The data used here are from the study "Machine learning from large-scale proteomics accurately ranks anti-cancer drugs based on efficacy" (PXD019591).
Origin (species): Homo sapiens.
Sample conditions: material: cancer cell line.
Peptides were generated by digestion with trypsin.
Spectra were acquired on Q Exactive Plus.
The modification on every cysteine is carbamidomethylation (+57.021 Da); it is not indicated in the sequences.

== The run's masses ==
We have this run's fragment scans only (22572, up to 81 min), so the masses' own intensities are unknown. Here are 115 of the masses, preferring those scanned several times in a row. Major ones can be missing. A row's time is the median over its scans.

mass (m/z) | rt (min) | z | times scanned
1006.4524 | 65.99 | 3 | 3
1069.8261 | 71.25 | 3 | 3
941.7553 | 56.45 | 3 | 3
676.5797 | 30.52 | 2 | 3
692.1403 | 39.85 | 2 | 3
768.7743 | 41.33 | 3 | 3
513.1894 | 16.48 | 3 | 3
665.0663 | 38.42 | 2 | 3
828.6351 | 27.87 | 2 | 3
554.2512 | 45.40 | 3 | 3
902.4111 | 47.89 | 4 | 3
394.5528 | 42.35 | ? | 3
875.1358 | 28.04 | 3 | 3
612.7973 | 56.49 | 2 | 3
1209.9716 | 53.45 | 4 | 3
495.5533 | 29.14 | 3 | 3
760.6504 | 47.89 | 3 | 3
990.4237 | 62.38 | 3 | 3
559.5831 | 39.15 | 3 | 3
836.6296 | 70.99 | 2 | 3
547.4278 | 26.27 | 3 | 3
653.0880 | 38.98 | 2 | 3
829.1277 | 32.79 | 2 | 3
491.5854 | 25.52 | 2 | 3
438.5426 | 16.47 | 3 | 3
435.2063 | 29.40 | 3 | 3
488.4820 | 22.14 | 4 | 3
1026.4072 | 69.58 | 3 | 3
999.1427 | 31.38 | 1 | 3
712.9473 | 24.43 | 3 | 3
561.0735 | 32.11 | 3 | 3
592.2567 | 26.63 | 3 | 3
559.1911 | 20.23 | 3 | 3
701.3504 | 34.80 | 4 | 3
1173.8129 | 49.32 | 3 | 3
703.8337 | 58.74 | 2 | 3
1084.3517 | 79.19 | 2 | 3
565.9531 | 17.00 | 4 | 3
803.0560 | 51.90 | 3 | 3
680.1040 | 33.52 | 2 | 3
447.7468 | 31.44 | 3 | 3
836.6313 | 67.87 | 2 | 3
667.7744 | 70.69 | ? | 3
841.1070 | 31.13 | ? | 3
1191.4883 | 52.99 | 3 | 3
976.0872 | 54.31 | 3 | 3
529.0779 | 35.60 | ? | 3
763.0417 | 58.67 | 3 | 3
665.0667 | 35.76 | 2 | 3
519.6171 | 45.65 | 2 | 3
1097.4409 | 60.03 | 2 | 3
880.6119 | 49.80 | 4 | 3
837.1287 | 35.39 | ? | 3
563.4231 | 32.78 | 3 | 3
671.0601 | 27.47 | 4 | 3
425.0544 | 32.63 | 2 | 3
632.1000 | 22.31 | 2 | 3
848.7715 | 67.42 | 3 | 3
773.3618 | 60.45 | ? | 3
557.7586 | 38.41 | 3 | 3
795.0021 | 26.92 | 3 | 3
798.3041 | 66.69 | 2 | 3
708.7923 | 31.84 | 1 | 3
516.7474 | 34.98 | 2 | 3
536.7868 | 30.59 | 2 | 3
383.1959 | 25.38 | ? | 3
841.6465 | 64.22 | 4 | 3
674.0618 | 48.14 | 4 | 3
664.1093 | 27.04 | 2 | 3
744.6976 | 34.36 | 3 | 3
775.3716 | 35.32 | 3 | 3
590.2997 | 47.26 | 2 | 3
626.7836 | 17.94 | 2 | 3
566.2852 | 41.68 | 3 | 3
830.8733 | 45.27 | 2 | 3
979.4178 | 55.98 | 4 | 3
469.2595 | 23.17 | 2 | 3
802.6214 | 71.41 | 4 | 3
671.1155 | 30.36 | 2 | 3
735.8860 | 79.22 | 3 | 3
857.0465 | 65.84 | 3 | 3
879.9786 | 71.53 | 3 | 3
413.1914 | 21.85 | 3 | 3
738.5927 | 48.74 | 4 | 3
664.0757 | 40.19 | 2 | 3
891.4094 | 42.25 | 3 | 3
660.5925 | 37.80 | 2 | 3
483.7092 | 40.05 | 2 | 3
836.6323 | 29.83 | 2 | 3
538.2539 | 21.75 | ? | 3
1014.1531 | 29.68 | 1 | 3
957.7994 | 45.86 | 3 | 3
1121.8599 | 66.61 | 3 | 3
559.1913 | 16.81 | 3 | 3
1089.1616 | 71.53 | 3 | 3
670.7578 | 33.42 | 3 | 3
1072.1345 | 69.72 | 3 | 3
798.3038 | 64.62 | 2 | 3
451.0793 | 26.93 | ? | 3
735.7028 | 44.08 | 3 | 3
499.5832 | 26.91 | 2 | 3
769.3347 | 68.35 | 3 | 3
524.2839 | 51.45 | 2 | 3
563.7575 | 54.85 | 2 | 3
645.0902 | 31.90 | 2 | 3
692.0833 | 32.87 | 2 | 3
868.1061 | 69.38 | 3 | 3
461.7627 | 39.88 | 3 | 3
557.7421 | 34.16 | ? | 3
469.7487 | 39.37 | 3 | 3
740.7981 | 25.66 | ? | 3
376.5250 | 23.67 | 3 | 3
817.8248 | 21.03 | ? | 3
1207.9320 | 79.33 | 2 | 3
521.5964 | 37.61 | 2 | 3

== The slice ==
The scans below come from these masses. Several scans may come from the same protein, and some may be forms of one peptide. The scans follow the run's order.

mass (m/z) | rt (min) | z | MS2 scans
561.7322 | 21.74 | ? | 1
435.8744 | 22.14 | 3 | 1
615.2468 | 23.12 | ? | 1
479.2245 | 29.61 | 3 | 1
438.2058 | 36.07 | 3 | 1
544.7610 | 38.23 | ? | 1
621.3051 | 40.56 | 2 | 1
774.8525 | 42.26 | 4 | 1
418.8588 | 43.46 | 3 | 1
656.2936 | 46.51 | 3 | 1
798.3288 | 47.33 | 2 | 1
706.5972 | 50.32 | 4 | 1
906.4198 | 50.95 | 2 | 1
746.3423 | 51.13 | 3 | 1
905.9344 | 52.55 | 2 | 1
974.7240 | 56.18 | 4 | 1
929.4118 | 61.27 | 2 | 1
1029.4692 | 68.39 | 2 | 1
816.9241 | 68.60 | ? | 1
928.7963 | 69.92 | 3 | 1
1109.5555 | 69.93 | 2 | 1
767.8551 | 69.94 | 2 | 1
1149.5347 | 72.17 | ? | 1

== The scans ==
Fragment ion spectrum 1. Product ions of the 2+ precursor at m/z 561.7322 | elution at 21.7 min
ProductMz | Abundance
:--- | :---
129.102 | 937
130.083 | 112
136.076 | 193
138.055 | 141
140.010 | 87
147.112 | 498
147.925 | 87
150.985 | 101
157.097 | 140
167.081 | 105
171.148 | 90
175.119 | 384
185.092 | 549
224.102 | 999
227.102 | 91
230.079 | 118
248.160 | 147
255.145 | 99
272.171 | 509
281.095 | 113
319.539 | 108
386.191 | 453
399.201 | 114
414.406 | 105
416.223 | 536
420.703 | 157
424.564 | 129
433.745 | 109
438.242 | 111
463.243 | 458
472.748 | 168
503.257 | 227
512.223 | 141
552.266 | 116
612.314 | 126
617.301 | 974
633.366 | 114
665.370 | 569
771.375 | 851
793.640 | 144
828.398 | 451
Peaks accounted for: y1 +R = 175.119 | y4 +PSG = 416.223 | y5 +S = 503.257 | y6 +N = 617.301 | y8 +PG = 771.375 | y8++ = 386.191 | b2 +SP = 185.092 | y4-NH3 = 399.201 | y9-H3PO4++ = 420.703 | b2-H2O = 167.081 | a2 = 157.097
Suggested sequence: SPS[Phospho]PGNSPSGR
Estimated confidence: secure, 98%
From: Mitogen-activated protein kinase kinase kinase 1 (MAP3K1, Q13233)

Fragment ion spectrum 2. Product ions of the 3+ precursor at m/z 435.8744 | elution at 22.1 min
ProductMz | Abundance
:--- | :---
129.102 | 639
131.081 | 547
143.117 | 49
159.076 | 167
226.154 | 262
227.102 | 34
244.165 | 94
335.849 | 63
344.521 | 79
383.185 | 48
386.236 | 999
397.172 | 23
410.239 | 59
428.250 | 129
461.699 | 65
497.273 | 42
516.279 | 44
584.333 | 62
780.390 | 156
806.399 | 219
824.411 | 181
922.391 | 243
Peaks accounted for: -
Suggested sequence: none found

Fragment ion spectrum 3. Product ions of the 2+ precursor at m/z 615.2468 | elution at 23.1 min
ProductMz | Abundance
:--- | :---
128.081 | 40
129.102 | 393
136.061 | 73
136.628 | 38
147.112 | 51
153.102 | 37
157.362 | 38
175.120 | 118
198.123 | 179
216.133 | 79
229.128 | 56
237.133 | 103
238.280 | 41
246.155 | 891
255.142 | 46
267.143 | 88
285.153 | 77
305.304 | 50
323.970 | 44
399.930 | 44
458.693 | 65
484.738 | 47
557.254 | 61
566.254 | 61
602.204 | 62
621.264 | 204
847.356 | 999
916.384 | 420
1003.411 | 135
Peaks accounted for: y1 +R = 175.120 | y2 +A = 246.155 | y5 +MED = 621.264 | y7 +PE = 847.356 | b2 +KS = 216.133 | y2-NH3 = 229.128 | y8-H3PO4 = 916.384 | y8-H3PO4++ = 458.693 | y9-H3PO4 = 1003.411 | b2-H2O = 198.123 | b3-H3PO4 = 285.153 | p-H3PO4++ = 566.254
Suggested sequence: KSS[Phospho]PEMEDAR
Estimated confidence: secure, 99%
From: Msx2-interacting protein (SPEN, Q96T58)

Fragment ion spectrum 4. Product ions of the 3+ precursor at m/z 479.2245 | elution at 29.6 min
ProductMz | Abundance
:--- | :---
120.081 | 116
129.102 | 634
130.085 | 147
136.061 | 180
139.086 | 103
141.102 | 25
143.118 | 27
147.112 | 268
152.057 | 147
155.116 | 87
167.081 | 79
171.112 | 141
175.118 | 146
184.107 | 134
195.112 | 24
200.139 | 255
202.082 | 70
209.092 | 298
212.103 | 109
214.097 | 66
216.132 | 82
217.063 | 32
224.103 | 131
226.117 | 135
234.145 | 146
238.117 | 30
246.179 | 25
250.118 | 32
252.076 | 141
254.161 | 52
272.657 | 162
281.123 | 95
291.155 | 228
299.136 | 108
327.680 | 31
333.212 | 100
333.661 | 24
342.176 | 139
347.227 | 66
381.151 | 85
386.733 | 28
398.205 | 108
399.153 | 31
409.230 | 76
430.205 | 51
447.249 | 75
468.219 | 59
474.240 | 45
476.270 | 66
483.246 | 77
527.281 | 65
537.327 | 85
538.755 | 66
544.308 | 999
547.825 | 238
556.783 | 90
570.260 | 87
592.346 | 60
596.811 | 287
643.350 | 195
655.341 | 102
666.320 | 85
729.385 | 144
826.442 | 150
Peaks accounted for: y1 +K = 147.112 | y2 +V = 246.179 | y3 +S = 333.212 | y4 +N = 447.249 | y5 +P = 544.308 | y5++ = 272.657 | y7 +GQ = 729.385 | y8 +P = 826.442 | b2 +LG = 171.112 | y1-H2O = 129.102 | y1-NH3 = 130.085 | y5-NH3 = 527.281 | y6-NH3 = 655.341 | y6-H2O++ = 327.680 | b8-H3PO4 = 666.320 | a2 = 143.118 | int. PNS-H2O = 281.123 | int. PNS = 299.136 | int. PNSV = 398.205
Suggested sequence: LGASNS[Phospho]PGQPNSVK
Estimated confidence: probable, 85%
Other contenders: LGAS[Phospho]NSPGQPNSVK, outside chance, 15%
The doubt is over which residue is modified.
From: RNA-binding protein 25 (RBM25, P49756)

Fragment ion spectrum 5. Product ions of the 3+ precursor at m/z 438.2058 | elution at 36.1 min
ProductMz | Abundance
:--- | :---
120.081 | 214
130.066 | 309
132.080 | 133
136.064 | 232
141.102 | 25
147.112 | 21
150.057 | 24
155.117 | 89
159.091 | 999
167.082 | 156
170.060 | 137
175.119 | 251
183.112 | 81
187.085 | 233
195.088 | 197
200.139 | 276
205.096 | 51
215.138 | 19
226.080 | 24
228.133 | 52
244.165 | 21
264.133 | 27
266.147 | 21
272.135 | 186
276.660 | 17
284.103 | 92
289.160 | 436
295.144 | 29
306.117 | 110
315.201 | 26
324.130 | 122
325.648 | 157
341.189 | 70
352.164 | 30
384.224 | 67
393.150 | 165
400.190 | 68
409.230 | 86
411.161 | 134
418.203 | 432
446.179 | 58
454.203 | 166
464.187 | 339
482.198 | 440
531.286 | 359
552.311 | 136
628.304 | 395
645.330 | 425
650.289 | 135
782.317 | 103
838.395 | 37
Peaks accounted for: y1 +R = 175.119 | y2 +N = 289.160 | y3 +E = 418.203 | y4 +L = 531.286 | y4++ = 266.147 | y5 +N = 645.330 | b2 +HG = 195.088 | b3 +E = 324.130 | b4 +S = 411.161 | b5 +A = 482.198 | b7 +WN = 782.317 | y2-NH3 = 272.135 | y3-H2O = 400.190 | y5-NH3 = 628.304 | b3-H2O = 306.117 | b4-H2O = 393.150 | b5-H2O = 464.187 | a5 = 454.203 | int. NL-CO = 200.139 | int. NL = 228.133 | immonium W = 159.091
Suggested sequence: HGESAWNLENR
Estimated confidence: secure, 99%
From: Phosphoglycerate mutase 1 (PGAM1, P18669)

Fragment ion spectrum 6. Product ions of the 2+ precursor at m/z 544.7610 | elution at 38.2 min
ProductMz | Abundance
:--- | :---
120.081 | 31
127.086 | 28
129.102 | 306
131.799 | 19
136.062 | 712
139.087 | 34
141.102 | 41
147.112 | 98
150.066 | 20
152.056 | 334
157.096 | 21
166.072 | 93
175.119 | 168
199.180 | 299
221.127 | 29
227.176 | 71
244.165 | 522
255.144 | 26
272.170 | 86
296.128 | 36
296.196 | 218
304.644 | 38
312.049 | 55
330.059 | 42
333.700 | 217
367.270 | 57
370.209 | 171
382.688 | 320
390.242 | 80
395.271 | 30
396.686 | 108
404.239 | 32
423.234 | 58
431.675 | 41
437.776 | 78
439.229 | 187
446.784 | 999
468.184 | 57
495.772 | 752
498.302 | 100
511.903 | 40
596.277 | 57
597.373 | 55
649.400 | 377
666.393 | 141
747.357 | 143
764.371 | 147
Peaks accounted for: y1 +K = 147.112 | y2 +P = 244.165 | y4 +GS[Phospho] = 468.184 | y5 +K = 596.277 | y7++ +S[Phospho]V = 431.675 | b2 +LL = 227.176 | y1-H2O = 129.102 | y4-H3PO4 = 370.209 | y5-H3PO4 = 498.302 | y6-H3PO4 = 597.373 | y7-H3PO4 = 764.371 | y7-H3PO4++ = 382.688 | y8-H3PO4++ = 439.229 | b3-H3PO4 = 296.196 | a2 = 199.180 | p-H3PO4++ = 495.772
Suggested sequence: LLS[Phospho]VKGS[Phospho]PK
Estimated confidence: secure, 99%
From: Msx2-interacting protein (SPEN, Q96T58)

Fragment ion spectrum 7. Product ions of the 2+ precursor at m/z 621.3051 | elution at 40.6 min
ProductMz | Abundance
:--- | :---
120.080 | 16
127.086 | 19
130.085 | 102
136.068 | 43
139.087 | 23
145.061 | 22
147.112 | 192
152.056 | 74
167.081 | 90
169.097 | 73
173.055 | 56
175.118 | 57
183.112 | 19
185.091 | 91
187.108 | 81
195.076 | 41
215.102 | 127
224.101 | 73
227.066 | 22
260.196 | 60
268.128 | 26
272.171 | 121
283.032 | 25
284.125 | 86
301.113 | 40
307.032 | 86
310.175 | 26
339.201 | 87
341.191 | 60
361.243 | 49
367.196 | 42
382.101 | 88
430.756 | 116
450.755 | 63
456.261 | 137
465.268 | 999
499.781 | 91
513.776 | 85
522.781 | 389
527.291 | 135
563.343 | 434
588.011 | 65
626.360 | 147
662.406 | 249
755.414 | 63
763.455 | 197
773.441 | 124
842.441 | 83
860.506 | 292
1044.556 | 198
Peaks accounted for: y1 +K = 147.112 | y2 +L = 260.196 | y3 +T = 361.243 | y5 +TT = 563.343 | y6 +V = 662.406 | y7 +T = 763.455 | y8 +P = 860.506 | y8++ = 430.756 | b2 +VD = 215.102 | b3 +S[Phospho] = 382.101 | y1-NH3 = 130.085 | y9-H3PO4++ = 465.268 | y10-H3PO4 = 1044.556 | y10-H3PO4++ = 522.781 | b3-H3PO4 = 284.125 | a2 = 187.108 | int. DS[Phospho] = 283.032
Suggested sequence: VDS[Phospho]PTVTTTLK
Estimated confidence: secure, 99%
From: Isoform J of Kinesin light chain 1 (KLC1, Q07866-4) (or a close relative)

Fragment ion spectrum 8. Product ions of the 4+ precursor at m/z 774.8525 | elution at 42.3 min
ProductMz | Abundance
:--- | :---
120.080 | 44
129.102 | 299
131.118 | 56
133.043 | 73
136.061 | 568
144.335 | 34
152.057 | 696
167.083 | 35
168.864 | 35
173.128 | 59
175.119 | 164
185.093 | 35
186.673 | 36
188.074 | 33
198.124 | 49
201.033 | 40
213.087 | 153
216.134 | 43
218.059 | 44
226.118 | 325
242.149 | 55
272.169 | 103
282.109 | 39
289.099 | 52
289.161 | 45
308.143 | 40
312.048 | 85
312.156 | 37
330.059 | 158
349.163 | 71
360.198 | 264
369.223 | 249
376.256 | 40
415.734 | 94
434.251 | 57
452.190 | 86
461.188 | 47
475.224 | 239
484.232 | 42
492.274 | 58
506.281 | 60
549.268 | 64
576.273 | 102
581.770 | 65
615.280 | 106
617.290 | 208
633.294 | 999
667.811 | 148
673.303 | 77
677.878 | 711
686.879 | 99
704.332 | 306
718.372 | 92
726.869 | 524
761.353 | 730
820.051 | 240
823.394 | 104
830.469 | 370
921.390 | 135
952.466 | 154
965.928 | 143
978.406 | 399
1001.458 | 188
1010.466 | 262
Peaks accounted for: y1 +R = 175.119 | y2 +N = 289.161 | y3 +A = 360.198 | y4 +D = 475.224 | y5 +T = 576.273 | y6 +G = 633.294 | y7 +A = 704.332 | y8 +G = 761.353 | y9 +C = 921.390 | y10 +G = 978.406 | b19++ = 1010.466 | y6-H2O = 615.280 | y6-H2O++ = 308.143 | y9-H2O++ = 452.190 | b2-H3PO4 = 198.124 | b18-H2O++ = 965.928 | b19-H2O++ = 1001.458 | int. PHN = 349.163 | immonium F = 120.080 | immonium C(cam) = 133.043
Suggested sequence: S[Phospho]KSFEQVSGVTVPHNPSSAVGCGAGTDANR
Estimated confidence: outside chance, 25%
Other contenders: SKSFEQVS[Phospho]GVTVPHNPSSAVGCGAGTDANR, outside chance, 25%; SKS[Phospho]FEQVSGVTVPHNPSSAVGCGAGTDANR, outside chance, 25%; SKSFEQVSGVT[Phospho]VPHNPSSAVGCGAGTDANR, outside chance, 10%; another sequence or form, outside chance, 15%
The doubt is over which residue is modified.
From: Hyccin (HYCC1, Q9BYI3)

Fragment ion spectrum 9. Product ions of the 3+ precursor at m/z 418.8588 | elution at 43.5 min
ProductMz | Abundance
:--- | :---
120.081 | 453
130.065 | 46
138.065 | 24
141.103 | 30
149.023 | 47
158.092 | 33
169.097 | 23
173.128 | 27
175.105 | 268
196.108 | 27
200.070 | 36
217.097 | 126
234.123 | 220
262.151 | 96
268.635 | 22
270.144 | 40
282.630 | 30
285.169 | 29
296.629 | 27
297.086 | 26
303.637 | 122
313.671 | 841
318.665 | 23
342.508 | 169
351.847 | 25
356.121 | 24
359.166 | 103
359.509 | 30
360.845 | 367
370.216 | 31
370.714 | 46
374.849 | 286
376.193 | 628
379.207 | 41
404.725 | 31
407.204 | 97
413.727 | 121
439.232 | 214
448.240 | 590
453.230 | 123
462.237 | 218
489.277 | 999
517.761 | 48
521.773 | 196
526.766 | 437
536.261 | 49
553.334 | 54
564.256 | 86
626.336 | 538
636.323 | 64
Peaks accounted for: y2 +SR = 262.151 | y3 +N = 376.193 | y4 +L = 489.277 | y5 +H = 626.336 | y5++ = 313.671 | y6++ +L = 370.216 | y7++ +S = 413.727 | y1-NH3 = 158.092 | y3-NH3 = 359.166 | y7-H2O++ = 404.725 | y8-H3PO4++ = 448.240 | y9-H3PO4++ = 521.773 | a2 = 234.123 | immonium F = 120.081
Suggested sequence: NFS[Phospho]SLHLNSR
Estimated confidence: favoured, 75%
Other contenders: NFSS[Phospho]LHLNSR, outside chance, 25%
The doubt is over which residue is modified.
From: Mitogen-activated protein kinase kinase kinase 20 (MAP3K20, Q9NYL2)

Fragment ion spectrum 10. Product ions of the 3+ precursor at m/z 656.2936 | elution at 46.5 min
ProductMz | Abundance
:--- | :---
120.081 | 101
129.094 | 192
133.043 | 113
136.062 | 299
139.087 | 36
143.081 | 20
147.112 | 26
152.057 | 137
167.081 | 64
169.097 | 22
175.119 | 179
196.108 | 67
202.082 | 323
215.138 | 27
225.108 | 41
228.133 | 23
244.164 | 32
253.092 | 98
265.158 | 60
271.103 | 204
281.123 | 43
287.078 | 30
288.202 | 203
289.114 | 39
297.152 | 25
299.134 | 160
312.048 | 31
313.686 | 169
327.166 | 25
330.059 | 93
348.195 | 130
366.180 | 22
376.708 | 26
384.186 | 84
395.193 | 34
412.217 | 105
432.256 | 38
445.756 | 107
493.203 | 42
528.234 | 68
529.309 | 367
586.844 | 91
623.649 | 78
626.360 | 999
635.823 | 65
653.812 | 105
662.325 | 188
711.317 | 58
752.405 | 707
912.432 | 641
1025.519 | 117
Peaks accounted for: y1 +R = 175.119 | y2 +I = 288.202 | y4 +GS = 432.256 | y5 +P = 529.309 | y5++ = 265.158 | y6 +P = 626.360 | y6++ = 313.686 | y13++ = 711.317 | b2 +NS = 202.082 | b3 +S = 289.114 | y7-H3PO4++ = 348.195 | y8-H3PO4 = 752.405 | y8-H3PO4++ = 376.708 | y9-H3PO4 = 912.432 | y10-H3PO4 = 1025.519 | y13-H3PO4++ = 662.325 | b3-H2O = 271.103 | b4-H2O = 384.186 | int. NL = 228.133 | int. PSN-H2O = 281.123 | int. PSN = 299.134 | int. PSNL = 412.217 | immonium C(cam) = 133.043
Suggested sequence: NSSLGSPSNLCGS[Phospho]PPGSIR
Estimated confidence: secure, 99%
From: RING finger protein unkempt homolog (UNK, Q9C0B0)

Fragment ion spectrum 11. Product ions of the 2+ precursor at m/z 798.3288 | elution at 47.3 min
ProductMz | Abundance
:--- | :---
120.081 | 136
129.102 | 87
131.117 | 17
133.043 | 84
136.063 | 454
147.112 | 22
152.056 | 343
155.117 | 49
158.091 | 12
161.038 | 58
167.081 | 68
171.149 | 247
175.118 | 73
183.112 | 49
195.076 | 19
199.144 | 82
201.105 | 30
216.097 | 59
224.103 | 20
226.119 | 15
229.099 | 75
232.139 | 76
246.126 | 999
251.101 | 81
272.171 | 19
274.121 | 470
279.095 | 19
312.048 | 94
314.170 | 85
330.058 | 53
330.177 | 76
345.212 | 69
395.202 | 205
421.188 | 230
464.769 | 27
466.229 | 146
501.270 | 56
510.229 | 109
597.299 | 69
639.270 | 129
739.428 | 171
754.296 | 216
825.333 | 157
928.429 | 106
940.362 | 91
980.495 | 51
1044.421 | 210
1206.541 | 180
Peaks accounted for: y1 +K = 147.112 | y3 +PT = 345.212 | y9 = 1044.421 | b2 +CI = 274.121 | b3 +F = 421.188 | y1-H2O = 129.102 | y5-H3PO4 = 501.270 | y8-NH3 = 940.362 | a1 = 133.043 | a2 = 246.126 | int. QS = 216.097 | immonium F = 120.081
Suggested sequence: CIFMSETQSS[Phospho]PTK
Estimated confidence: favoured, 75%
Other contenders: CIFMSETQS[Phospho]SPTK, outside chance, 20%
The doubt is over which residue is modified.
From: E3 SUMO-protein ligase PIAS2 (PIAS2, O75928)

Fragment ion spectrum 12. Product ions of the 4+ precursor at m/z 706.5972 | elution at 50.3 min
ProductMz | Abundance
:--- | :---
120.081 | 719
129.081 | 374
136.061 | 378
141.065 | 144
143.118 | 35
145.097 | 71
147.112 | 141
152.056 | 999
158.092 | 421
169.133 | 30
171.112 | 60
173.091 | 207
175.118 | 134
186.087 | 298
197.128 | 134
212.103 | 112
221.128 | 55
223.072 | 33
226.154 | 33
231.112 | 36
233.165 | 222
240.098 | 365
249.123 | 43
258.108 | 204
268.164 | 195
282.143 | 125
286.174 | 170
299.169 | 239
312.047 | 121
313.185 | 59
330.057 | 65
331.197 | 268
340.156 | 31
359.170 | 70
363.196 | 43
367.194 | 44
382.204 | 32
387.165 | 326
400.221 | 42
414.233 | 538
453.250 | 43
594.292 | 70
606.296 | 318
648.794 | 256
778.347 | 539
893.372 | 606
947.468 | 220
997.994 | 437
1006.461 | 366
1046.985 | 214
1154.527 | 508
Peaks accounted for: y1 +K = 147.112 | y3 +PS = 331.197 | y19++ = 1046.985 | b2 +NA = 186.087 | b3 +L = 299.169 | b4 +T = 400.221 | y3-H2O = 313.185 | y4-H3PO4 = 414.233 | y18-H3PO4++ = 947.468 | y19-H3PO4++ = 997.994 | b3-NH3 = 282.143 | b4-H2O = 382.204 | b5-H2O = 453.250 | a2 = 158.092 | int. ALT-H2O = 268.164 | int. ALT = 286.174 | immonium F = 120.081
Suggested sequence: NALTALFTSSGRPPSQPNTQDKT[Phospho]PSK
Estimated confidence: favoured, 70%
Other contenders: NALTALFTSSGRPPSQPNTQDKTPS[Phospho]K, outside chance, 5%; another sequence or form, outside chance, 25%
The doubt is over which residue is modified.
From: Cip1-interacting zinc finger protein (CIZ1, Q9ULV3), if the peptide is right
Looks chimeric with: EQFLDGDGWTSR (2+, m/z 705.82): y1 = 175.118 | b2 = 258.108 | y3 = 363.196 | y5 = 606.296 | y7 = 778.347 | y8 = 893.372 | y9 = 1006.461

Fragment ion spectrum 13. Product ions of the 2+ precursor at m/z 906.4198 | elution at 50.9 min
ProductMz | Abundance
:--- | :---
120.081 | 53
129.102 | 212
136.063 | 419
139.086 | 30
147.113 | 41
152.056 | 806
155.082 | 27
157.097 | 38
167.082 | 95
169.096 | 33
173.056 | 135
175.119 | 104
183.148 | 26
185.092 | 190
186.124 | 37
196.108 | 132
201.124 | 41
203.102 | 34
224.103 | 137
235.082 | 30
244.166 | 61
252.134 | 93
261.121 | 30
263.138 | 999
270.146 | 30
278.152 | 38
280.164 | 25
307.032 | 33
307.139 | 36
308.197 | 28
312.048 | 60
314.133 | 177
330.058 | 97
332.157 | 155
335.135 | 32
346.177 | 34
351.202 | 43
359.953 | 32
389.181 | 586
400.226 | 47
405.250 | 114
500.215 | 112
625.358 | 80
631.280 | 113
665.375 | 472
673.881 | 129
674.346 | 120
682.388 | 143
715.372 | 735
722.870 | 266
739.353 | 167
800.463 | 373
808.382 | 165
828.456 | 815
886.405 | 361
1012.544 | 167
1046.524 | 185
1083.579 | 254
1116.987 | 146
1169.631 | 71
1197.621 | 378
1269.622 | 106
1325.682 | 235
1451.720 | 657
Peaks accounted for: y2 +PF = 263.138 | b2 +TT = 203.102 | b6 = 715.372 | b7 +L = 828.456 | b9 +PS = 1012.544 | b10 +A = 1083.579 | b11 +N = 1197.621 | b12 +Q = 1325.682 | y3-H3PO4 = 332.157 | y4-H3PO4 = 389.181 | y6-H3PO4 = 631.280 | y9-H3PO4 = 886.405 | y12-H3PO4 = 1269.622 | b2-H2O = 185.092 | b3-H2O = 314.133 | b14-H3PO4 = 1451.720 | a7 = 800.463 | a11 = 1169.631 | immonium F = 120.081
Suggested sequence: TTEINRLPSANQGS[Phospho]PF
Estimated confidence: secure, 99%
From: N-acetyltransferase ESCO2 (ESCO2, Q56NI9)

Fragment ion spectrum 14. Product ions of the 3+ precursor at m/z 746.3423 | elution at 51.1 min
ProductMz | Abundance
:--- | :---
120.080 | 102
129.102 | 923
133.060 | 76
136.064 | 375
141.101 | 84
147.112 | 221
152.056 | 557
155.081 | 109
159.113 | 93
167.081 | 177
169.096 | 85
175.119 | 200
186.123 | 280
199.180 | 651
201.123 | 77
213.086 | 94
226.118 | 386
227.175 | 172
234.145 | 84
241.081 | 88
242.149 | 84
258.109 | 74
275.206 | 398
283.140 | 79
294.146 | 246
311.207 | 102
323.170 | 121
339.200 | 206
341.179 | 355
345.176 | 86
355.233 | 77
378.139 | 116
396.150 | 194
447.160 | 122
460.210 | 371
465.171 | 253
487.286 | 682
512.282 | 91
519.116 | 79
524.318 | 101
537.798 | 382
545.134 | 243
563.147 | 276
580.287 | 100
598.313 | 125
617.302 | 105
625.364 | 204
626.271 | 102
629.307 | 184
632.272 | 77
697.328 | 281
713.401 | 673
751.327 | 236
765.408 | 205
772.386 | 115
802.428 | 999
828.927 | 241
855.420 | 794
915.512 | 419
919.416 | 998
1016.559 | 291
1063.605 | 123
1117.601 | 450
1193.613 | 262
Peaks accounted for: y1 +K = 147.112 | y2 +M[Oxidation] = 294.146 | y6 = 751.327 | y8 +PA = 919.416 | y8++ = 460.210 | y12++ = 629.307 | y15++ +TGK = 772.386 | y16++ +L = 828.927 | y1-H2O = 129.102 | y3-CH4SO = 345.176 | y8-CH4SO = 855.420 | y12-CH4SO = 1193.613 | b4-H3PO4 = 396.150 | b5-H2O = 563.147 | int. PGA = 226.118 | int. GAL = 242.149 | int. PAN = 283.140 | int. PGAL = 339.200 | int. PANLDD = 626.271
Suggested sequence: [Gln->pyro-Glu]-QNS[Phospho]TSLTGKPGALPANLDDM[Oxidation]K
Estimated confidence: uncertain, 55%
Other contenders: [Gln->pyro-Glu]-QNST[Phospho]SLTGKPGALPANLDDM[Oxidation]K, outside chance, 20%; [Gln->pyro-Glu]-QNSTS[Phospho]LTGKPGALPANLDDM[Oxidation]K, outside chance, 10%
The doubt is over which residue is modified.
From: Myocardin-related transcription factor A (MRTFA, Q969V6)

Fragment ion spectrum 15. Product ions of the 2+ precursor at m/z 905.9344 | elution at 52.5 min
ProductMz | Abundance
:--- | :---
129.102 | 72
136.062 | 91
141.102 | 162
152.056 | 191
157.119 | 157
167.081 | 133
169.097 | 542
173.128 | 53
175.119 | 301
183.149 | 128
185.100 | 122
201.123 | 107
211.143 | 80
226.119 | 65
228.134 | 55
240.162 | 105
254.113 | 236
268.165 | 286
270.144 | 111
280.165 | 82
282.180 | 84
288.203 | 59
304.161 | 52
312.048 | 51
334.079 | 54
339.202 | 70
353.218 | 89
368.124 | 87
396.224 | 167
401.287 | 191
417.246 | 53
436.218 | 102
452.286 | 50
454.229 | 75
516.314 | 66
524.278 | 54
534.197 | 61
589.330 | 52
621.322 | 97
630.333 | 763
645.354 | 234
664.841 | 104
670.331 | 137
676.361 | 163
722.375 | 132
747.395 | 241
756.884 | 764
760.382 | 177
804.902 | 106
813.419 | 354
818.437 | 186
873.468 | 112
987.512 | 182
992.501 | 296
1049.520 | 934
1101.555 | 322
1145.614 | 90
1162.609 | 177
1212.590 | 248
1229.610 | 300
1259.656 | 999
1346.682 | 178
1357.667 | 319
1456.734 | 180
Peaks accounted for: y1 +R = 175.119 | y2 +E = 304.161 | y3 +L = 417.246 | y5 +TA = 589.330 | y6 +S = 676.361 | y7 +A = 747.395 | y8 +A = 818.437 | y10 +SS = 992.501 | y11 +G = 1049.520 | y12 +L = 1162.609 | y13 +P = 1259.656 | y13++ = 630.333 | y14 +S = 1346.682 | y15++ +P = 722.375 | b2 +SL = 201.123 | b3 +S[Phospho] = 368.124 | y13-H2O++ = 621.322 | y14-H2O++ = 664.841 | y16-H3PO4++ = 756.884 | b3-H3PO4 = 270.144 | b5-H3PO4 = 454.229 | b5-H2O = 534.197 | a2 = 173.128 | int. PL-CO = 183.149 | int. PL = 211.143 | int. PLG = 268.165
Suggested sequence: SLS[Phospho]PSPLGSSAASTALER
Estimated confidence: secure, 99%
From: F-BAR domain only protein 1 (FCHO1, O14526)

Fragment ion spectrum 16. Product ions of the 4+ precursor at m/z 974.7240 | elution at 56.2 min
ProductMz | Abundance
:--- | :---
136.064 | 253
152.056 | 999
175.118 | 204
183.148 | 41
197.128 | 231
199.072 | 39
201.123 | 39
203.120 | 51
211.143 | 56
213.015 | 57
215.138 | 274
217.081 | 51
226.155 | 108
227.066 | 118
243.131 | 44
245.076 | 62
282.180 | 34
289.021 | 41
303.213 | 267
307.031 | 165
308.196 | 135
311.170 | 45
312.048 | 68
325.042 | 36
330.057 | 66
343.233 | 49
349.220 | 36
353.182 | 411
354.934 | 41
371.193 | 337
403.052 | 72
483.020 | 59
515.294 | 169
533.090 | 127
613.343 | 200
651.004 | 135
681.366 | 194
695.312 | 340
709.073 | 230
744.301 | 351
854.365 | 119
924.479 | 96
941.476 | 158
Peaks accounted for: y1 +R = 175.118 | y2 +K = 303.213 | y4 +PD = 515.294 | y12++ = 744.301 | b2 +EI = 243.131 | b3 +Q = 371.193 | y6-H3PO4 = 681.366 | y8-H3PO4 = 941.476 | y12-H3PO4++ = 695.312 | b3-H2O = 353.182 | a2 = 215.138 | int. LP-CO = 183.148 | int. IS = 201.123 | int. LP = 211.143 | int. PK = 226.155 | int. LPP = 308.196
Suggested sequence: EIQISPSPKPHASLPPLPLYDQPPSS[Phospho]PYPS[Phospho]PDKR
Estimated confidence: uncertain, 50%
Other contenders: EIQISPSPKPHASLPPLPLYDQPPS[Phospho]SPYPS[Phospho]PDKR, outside chance, 10%; another sequence or form, uncertain, 40%
The doubt is over which residue is modified.
From: F-BAR and double SH3 domains protein 2 (FCHSD2, O94868), if the peptide is right

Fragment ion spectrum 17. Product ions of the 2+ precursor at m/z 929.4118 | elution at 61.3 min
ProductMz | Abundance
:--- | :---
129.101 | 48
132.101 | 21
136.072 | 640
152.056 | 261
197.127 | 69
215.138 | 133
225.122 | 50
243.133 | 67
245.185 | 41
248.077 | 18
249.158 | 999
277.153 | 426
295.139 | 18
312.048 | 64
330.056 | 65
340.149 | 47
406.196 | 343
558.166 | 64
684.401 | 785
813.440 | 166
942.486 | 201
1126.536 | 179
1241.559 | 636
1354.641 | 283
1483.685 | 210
Peaks accounted for: y1 +L = 132.101 | y2 +L = 245.185 | y6 = 684.401 | y7 +E = 813.440 | y8 +E = 942.486 | b2 +YI = 277.153 | b3 +E = 406.196 | y10-H3PO4 = 1126.536 | y11-H3PO4 = 1241.559 | y12-H3PO4 = 1354.641 | y13-H3PO4 = 1483.685 | a2 = 249.158 | int. IE-CO = 215.138 | int. IE-H2O = 225.122 | int. IE = 243.133
Suggested sequence: YIEIDS[Phospho]DEEPRGELL
Estimated confidence: secure, 99%
From: Protein SDA1 homolog (SDAD1, Q9NVU7)

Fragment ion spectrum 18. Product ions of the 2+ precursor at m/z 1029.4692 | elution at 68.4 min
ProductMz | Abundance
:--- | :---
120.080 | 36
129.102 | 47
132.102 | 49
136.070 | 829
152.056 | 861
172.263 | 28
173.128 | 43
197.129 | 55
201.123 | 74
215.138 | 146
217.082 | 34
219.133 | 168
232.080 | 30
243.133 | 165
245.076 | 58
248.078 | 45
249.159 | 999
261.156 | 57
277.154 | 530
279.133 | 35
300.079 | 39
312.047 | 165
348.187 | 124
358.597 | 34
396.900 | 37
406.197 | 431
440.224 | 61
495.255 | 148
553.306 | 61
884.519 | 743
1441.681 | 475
Compared with scan 17, this peptide measures about 200.11 Da heavier. The peaks in common include that scan's b2, b3 and y1. Shifted by that mass: scan 17's y6 to 884.519 (y8 here).
Peaks accounted for: y1 +L = 132.102 | y2 +S = 219.133 | y8 = 884.519 | b2 +YI = 277.154 | b3 +E = 406.197 | y2-H2O = 201.123 | y13-H3PO4 = 1441.681 | a2 = 249.159 | int. IE-CO = 215.138 | int. DE-CO = 217.082 | int. IE = 243.133 | int. DE = 245.076 | int. EPRG = 440.224 | int. PRGEL = 553.306
Suggested sequence: YIEIDS[Phospho]DEEPRGELLSL
Estimated confidence: probable, 90%
From: Protein SDA1 homolog (SDAD1, Q9NVU7)

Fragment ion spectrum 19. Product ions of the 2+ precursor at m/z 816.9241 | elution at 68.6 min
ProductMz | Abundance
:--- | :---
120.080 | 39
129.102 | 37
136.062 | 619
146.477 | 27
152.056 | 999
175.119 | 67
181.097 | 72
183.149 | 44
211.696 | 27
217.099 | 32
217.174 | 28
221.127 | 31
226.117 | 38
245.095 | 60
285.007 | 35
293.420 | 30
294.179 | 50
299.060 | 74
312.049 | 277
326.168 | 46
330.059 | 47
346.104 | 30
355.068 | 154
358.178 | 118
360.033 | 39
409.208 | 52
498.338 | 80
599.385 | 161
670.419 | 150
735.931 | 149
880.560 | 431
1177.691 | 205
Peaks accounted for: y1 +R = 175.119 | y4 +PII = 498.338 | y5 +T = 599.385 | y6 +A = 670.419 | y8 +PL = 880.560 | b2 +M[Oxidation]P = 245.095 | b3 +L = 358.178 | y11-H3PO4 = 1177.691 | b2-CH4SO = 181.097 | b3-CH4SO = 294.179 | b4-CH4SO = 409.208 | a2 = 217.099 | int. PLD = 326.168
Suggested sequence: M[Oxidation]PLDLS[Phospho]PLATPIIR
Estimated confidence: secure, 99%
From: Cyclic AMP-dependent transcription factor ATF-2 (ATF2, P15336)

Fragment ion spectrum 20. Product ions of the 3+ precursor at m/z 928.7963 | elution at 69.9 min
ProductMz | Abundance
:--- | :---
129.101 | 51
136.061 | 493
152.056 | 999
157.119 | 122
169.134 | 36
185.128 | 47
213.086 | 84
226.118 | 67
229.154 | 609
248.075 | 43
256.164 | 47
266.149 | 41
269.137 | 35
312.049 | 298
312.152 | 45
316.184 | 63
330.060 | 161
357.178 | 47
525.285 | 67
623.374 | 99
Peaks accounted for: y2 +PI = 229.154 | y3 +S = 316.184 | y6 +PPL = 623.374 | b2 +LA = 185.128 | b3 +A = 256.164 | b10-H2O++ = 525.285 | int. VPD = 312.152
Suggested sequence: LAALKDEPQTVPDVPSFGES[Phospho]PPLSPI
Estimated confidence: outside chance, 30%
Other contenders: LAALKDEPQT[Phospho]VPDVPSFGESPPLSPI, outside chance, 20%; LAALKDEPQTVPDVPS[Phospho]FGESPPLSPI, outside chance, 5%; another sequence or form, uncertain, 45%
The doubt is over which residue is modified.
From: Transcription factor JunD (JUND, P17535), if the peptide is right

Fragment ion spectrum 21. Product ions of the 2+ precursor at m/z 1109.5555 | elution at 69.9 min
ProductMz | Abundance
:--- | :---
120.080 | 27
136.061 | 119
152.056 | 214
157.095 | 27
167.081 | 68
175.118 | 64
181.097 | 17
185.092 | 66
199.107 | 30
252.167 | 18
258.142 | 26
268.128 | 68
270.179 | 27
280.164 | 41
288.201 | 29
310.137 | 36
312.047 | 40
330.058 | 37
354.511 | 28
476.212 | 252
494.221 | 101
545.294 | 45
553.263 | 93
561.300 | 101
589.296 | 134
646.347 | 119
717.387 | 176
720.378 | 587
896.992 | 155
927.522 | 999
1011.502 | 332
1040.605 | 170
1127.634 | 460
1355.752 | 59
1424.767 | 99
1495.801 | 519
Peaks accounted for: y1 +R = 175.118 | y2 +L = 288.201 | y4 +QE = 545.294 | y5 +T = 646.347 | y6 +A = 717.387 | y8 +PI = 927.522 | y9 +L = 1040.605 | y10 +S = 1127.634 | y12 +DI = 1355.752 | y13-H3PO4 = 1424.767 | y14-H3PO4 = 1495.801 | y17-H3PO4++ = 896.992 | b3-H2O = 310.137 | b5-H2O = 494.221 | a2 = 199.107 | int. PS-CO = 157.095 | int. PS-H2O = 167.081 | int. PS = 185.092
Suggested sequence: EPTPSIAS[Phospho]DISLPIATQELR
Estimated confidence: secure, 99%
From: Extended synaptotagmin-2 (ESYT2, A0FGR8)

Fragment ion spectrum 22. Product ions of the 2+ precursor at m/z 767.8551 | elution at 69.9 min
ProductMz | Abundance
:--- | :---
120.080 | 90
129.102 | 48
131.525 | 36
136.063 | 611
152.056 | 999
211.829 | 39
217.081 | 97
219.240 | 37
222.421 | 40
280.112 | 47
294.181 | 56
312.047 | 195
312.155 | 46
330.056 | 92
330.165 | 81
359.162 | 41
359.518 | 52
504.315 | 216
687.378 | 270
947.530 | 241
Peaks accounted for: y2 +FK = 294.181 | y4 +PI = 504.315 | b2 +TD = 217.081 | b3 +L = 330.165 | y1-H2O = 129.102 | y6-H3PO4 = 687.378 | y8-H3PO4 = 947.530 | b3-H2O = 312.155 | immonium F = 120.080
Suggested sequence: TDLCFLNS[Phospho]PIFK
Estimated confidence: secure, 99%
From: Shugoshin 1 (SGO1, Q5FBB7)

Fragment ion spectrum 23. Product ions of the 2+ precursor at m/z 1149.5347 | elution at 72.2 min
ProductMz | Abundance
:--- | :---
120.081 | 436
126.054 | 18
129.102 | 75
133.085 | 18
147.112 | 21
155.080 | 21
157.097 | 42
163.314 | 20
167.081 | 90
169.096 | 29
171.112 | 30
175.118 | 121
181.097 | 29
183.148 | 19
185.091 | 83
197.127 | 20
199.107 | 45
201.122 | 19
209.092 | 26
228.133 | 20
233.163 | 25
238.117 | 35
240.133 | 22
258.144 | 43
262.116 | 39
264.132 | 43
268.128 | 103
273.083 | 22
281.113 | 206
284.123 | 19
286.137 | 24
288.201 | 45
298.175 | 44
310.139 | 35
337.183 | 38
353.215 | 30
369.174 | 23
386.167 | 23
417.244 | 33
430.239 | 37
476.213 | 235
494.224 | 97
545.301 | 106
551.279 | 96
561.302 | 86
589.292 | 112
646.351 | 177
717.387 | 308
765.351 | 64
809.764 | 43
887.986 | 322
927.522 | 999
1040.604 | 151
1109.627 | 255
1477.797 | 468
Compared with scan 21, this peptide measures about 79.96 Da heavier. Recurring here: that scan's y1, y2, y4, y5, y6, y8 and y9.
Peaks accounted for: y1 +R = 175.118 | y2 +L = 288.201 | y3 +E = 417.244 | y4 +Q = 545.301 | y5 +T = 646.351 | y6 +A = 717.387 | y8 +PI = 927.522 | y9 +L = 1040.604 | y10-H3PO4 = 1109.627 | b2-H2O = 209.092 | b3-H3PO4 = 310.139 | b5-H3PO4 = 494.224 | a2 = 199.107 | int. PS-CO = 157.097 | int. PS-H2O = 167.081 | int. PS = 185.091 | int. SI = 201.122 | int. PSI = 298.175
Suggested sequence: EPT[Phospho]PSIASDIS[Phospho]LPIATQELR
Estimated confidence: favoured, 65%
Other contenders: EPTPS[Phospho]IASDIS[Phospho]LPIATQELR, outside chance, 20%; EPTPSIAS[Phospho]DIS[Phospho]LPIATQELR, outside chance, 10%
The doubt is over which residue is modified.
From: Extended synaptotagmin-2 (ESYT2, A0FGR8)

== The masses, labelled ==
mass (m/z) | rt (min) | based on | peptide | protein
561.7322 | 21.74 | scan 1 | SPS[Phospho]PGNSPSGR | MAP3K1
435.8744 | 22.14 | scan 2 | unknown | -
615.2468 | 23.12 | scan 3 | KSS[Phospho]PEMEDAR | SPEN
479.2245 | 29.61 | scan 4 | LGASNS[Phospho]PGQPNSVK (site uncertain) | RBM25
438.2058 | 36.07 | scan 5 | HGESAWNLENR | PGAM1
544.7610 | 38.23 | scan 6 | LLS[Phospho]VKGS[Phospho]PK | SPEN
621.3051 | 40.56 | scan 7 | VDS[Phospho]PTVTTTLK | KLC1 (or a close relative)
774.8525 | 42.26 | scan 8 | S[Phospho]KSFEQVSGVTVPHNPSSAVGCGAGTDANR (site uncertain) | HYCC1
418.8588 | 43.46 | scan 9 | NFS[Phospho]SLHLNSR (site uncertain) | MAP3K20
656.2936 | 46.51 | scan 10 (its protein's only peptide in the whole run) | NSSLGSPSNLCGS[Phospho]PPGSIR | UNK (rests on one peptide)
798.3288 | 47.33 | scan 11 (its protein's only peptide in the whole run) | CIFMSETQSS[Phospho]PTK (site uncertain) | PIAS2 (rests on one peptide)
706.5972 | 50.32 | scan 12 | NALTALFTSSGRPPSQPNTQDKT[Phospho]PSK (uncertain) | CIZ1, if the peptide is right
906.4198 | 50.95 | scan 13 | TTEINRLPSANQGS[Phospho]PF | ESCO2
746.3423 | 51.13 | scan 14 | [Gln->pyro-Glu]-QNS[Phospho]TSLTGKPGALPANLDDM[Oxidation]K (site uncertain) | MRTFA
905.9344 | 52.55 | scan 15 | SLS[Phospho]PSPLGSSAASTALER | FCHO1
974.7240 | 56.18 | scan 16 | EIQISPSPKPHASLPPLPLYDQPPSS[Phospho]PYPS[Phospho]PDKR (only a guess) | FCHSD2, if the peptide is right
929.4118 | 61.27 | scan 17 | YIEIDS[Phospho]DEEPRGELL | SDAD1
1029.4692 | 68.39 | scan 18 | YIEIDS[Phospho]DEEPRGELLSL | SDAD1
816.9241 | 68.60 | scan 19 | M[Oxidation]PLDLS[Phospho]PLATPIIR | ATF2
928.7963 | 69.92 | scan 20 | LAALKDEPQTVPDVPSFGES[Phospho]PPLSPI (only a guess) | JUND, if the peptide is right
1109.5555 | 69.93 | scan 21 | EPTPSIAS[Phospho]DISLPIATQELR | ESYT2
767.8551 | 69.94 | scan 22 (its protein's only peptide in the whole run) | TDLCFLNS[Phospho]PIFK | SGO1 (rests on one peptide)
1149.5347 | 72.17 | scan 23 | EPT[Phospho]PSIASDIS[Phospho]LPIATQELR (site uncertain) | ESYT2

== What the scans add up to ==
- Scans 3 and 6: 2 peptides of Msx2-interacting protein (SPEN, Q96T58). These scans cover residues 1004-1013 and 1281-1289 of its 3664 residues.
- Scans 17 and 18: 2 peptides of Protein SDA1 homolog (SDAD1, Q9NVU7). These scans cover residues 580-596 of its 687 residues.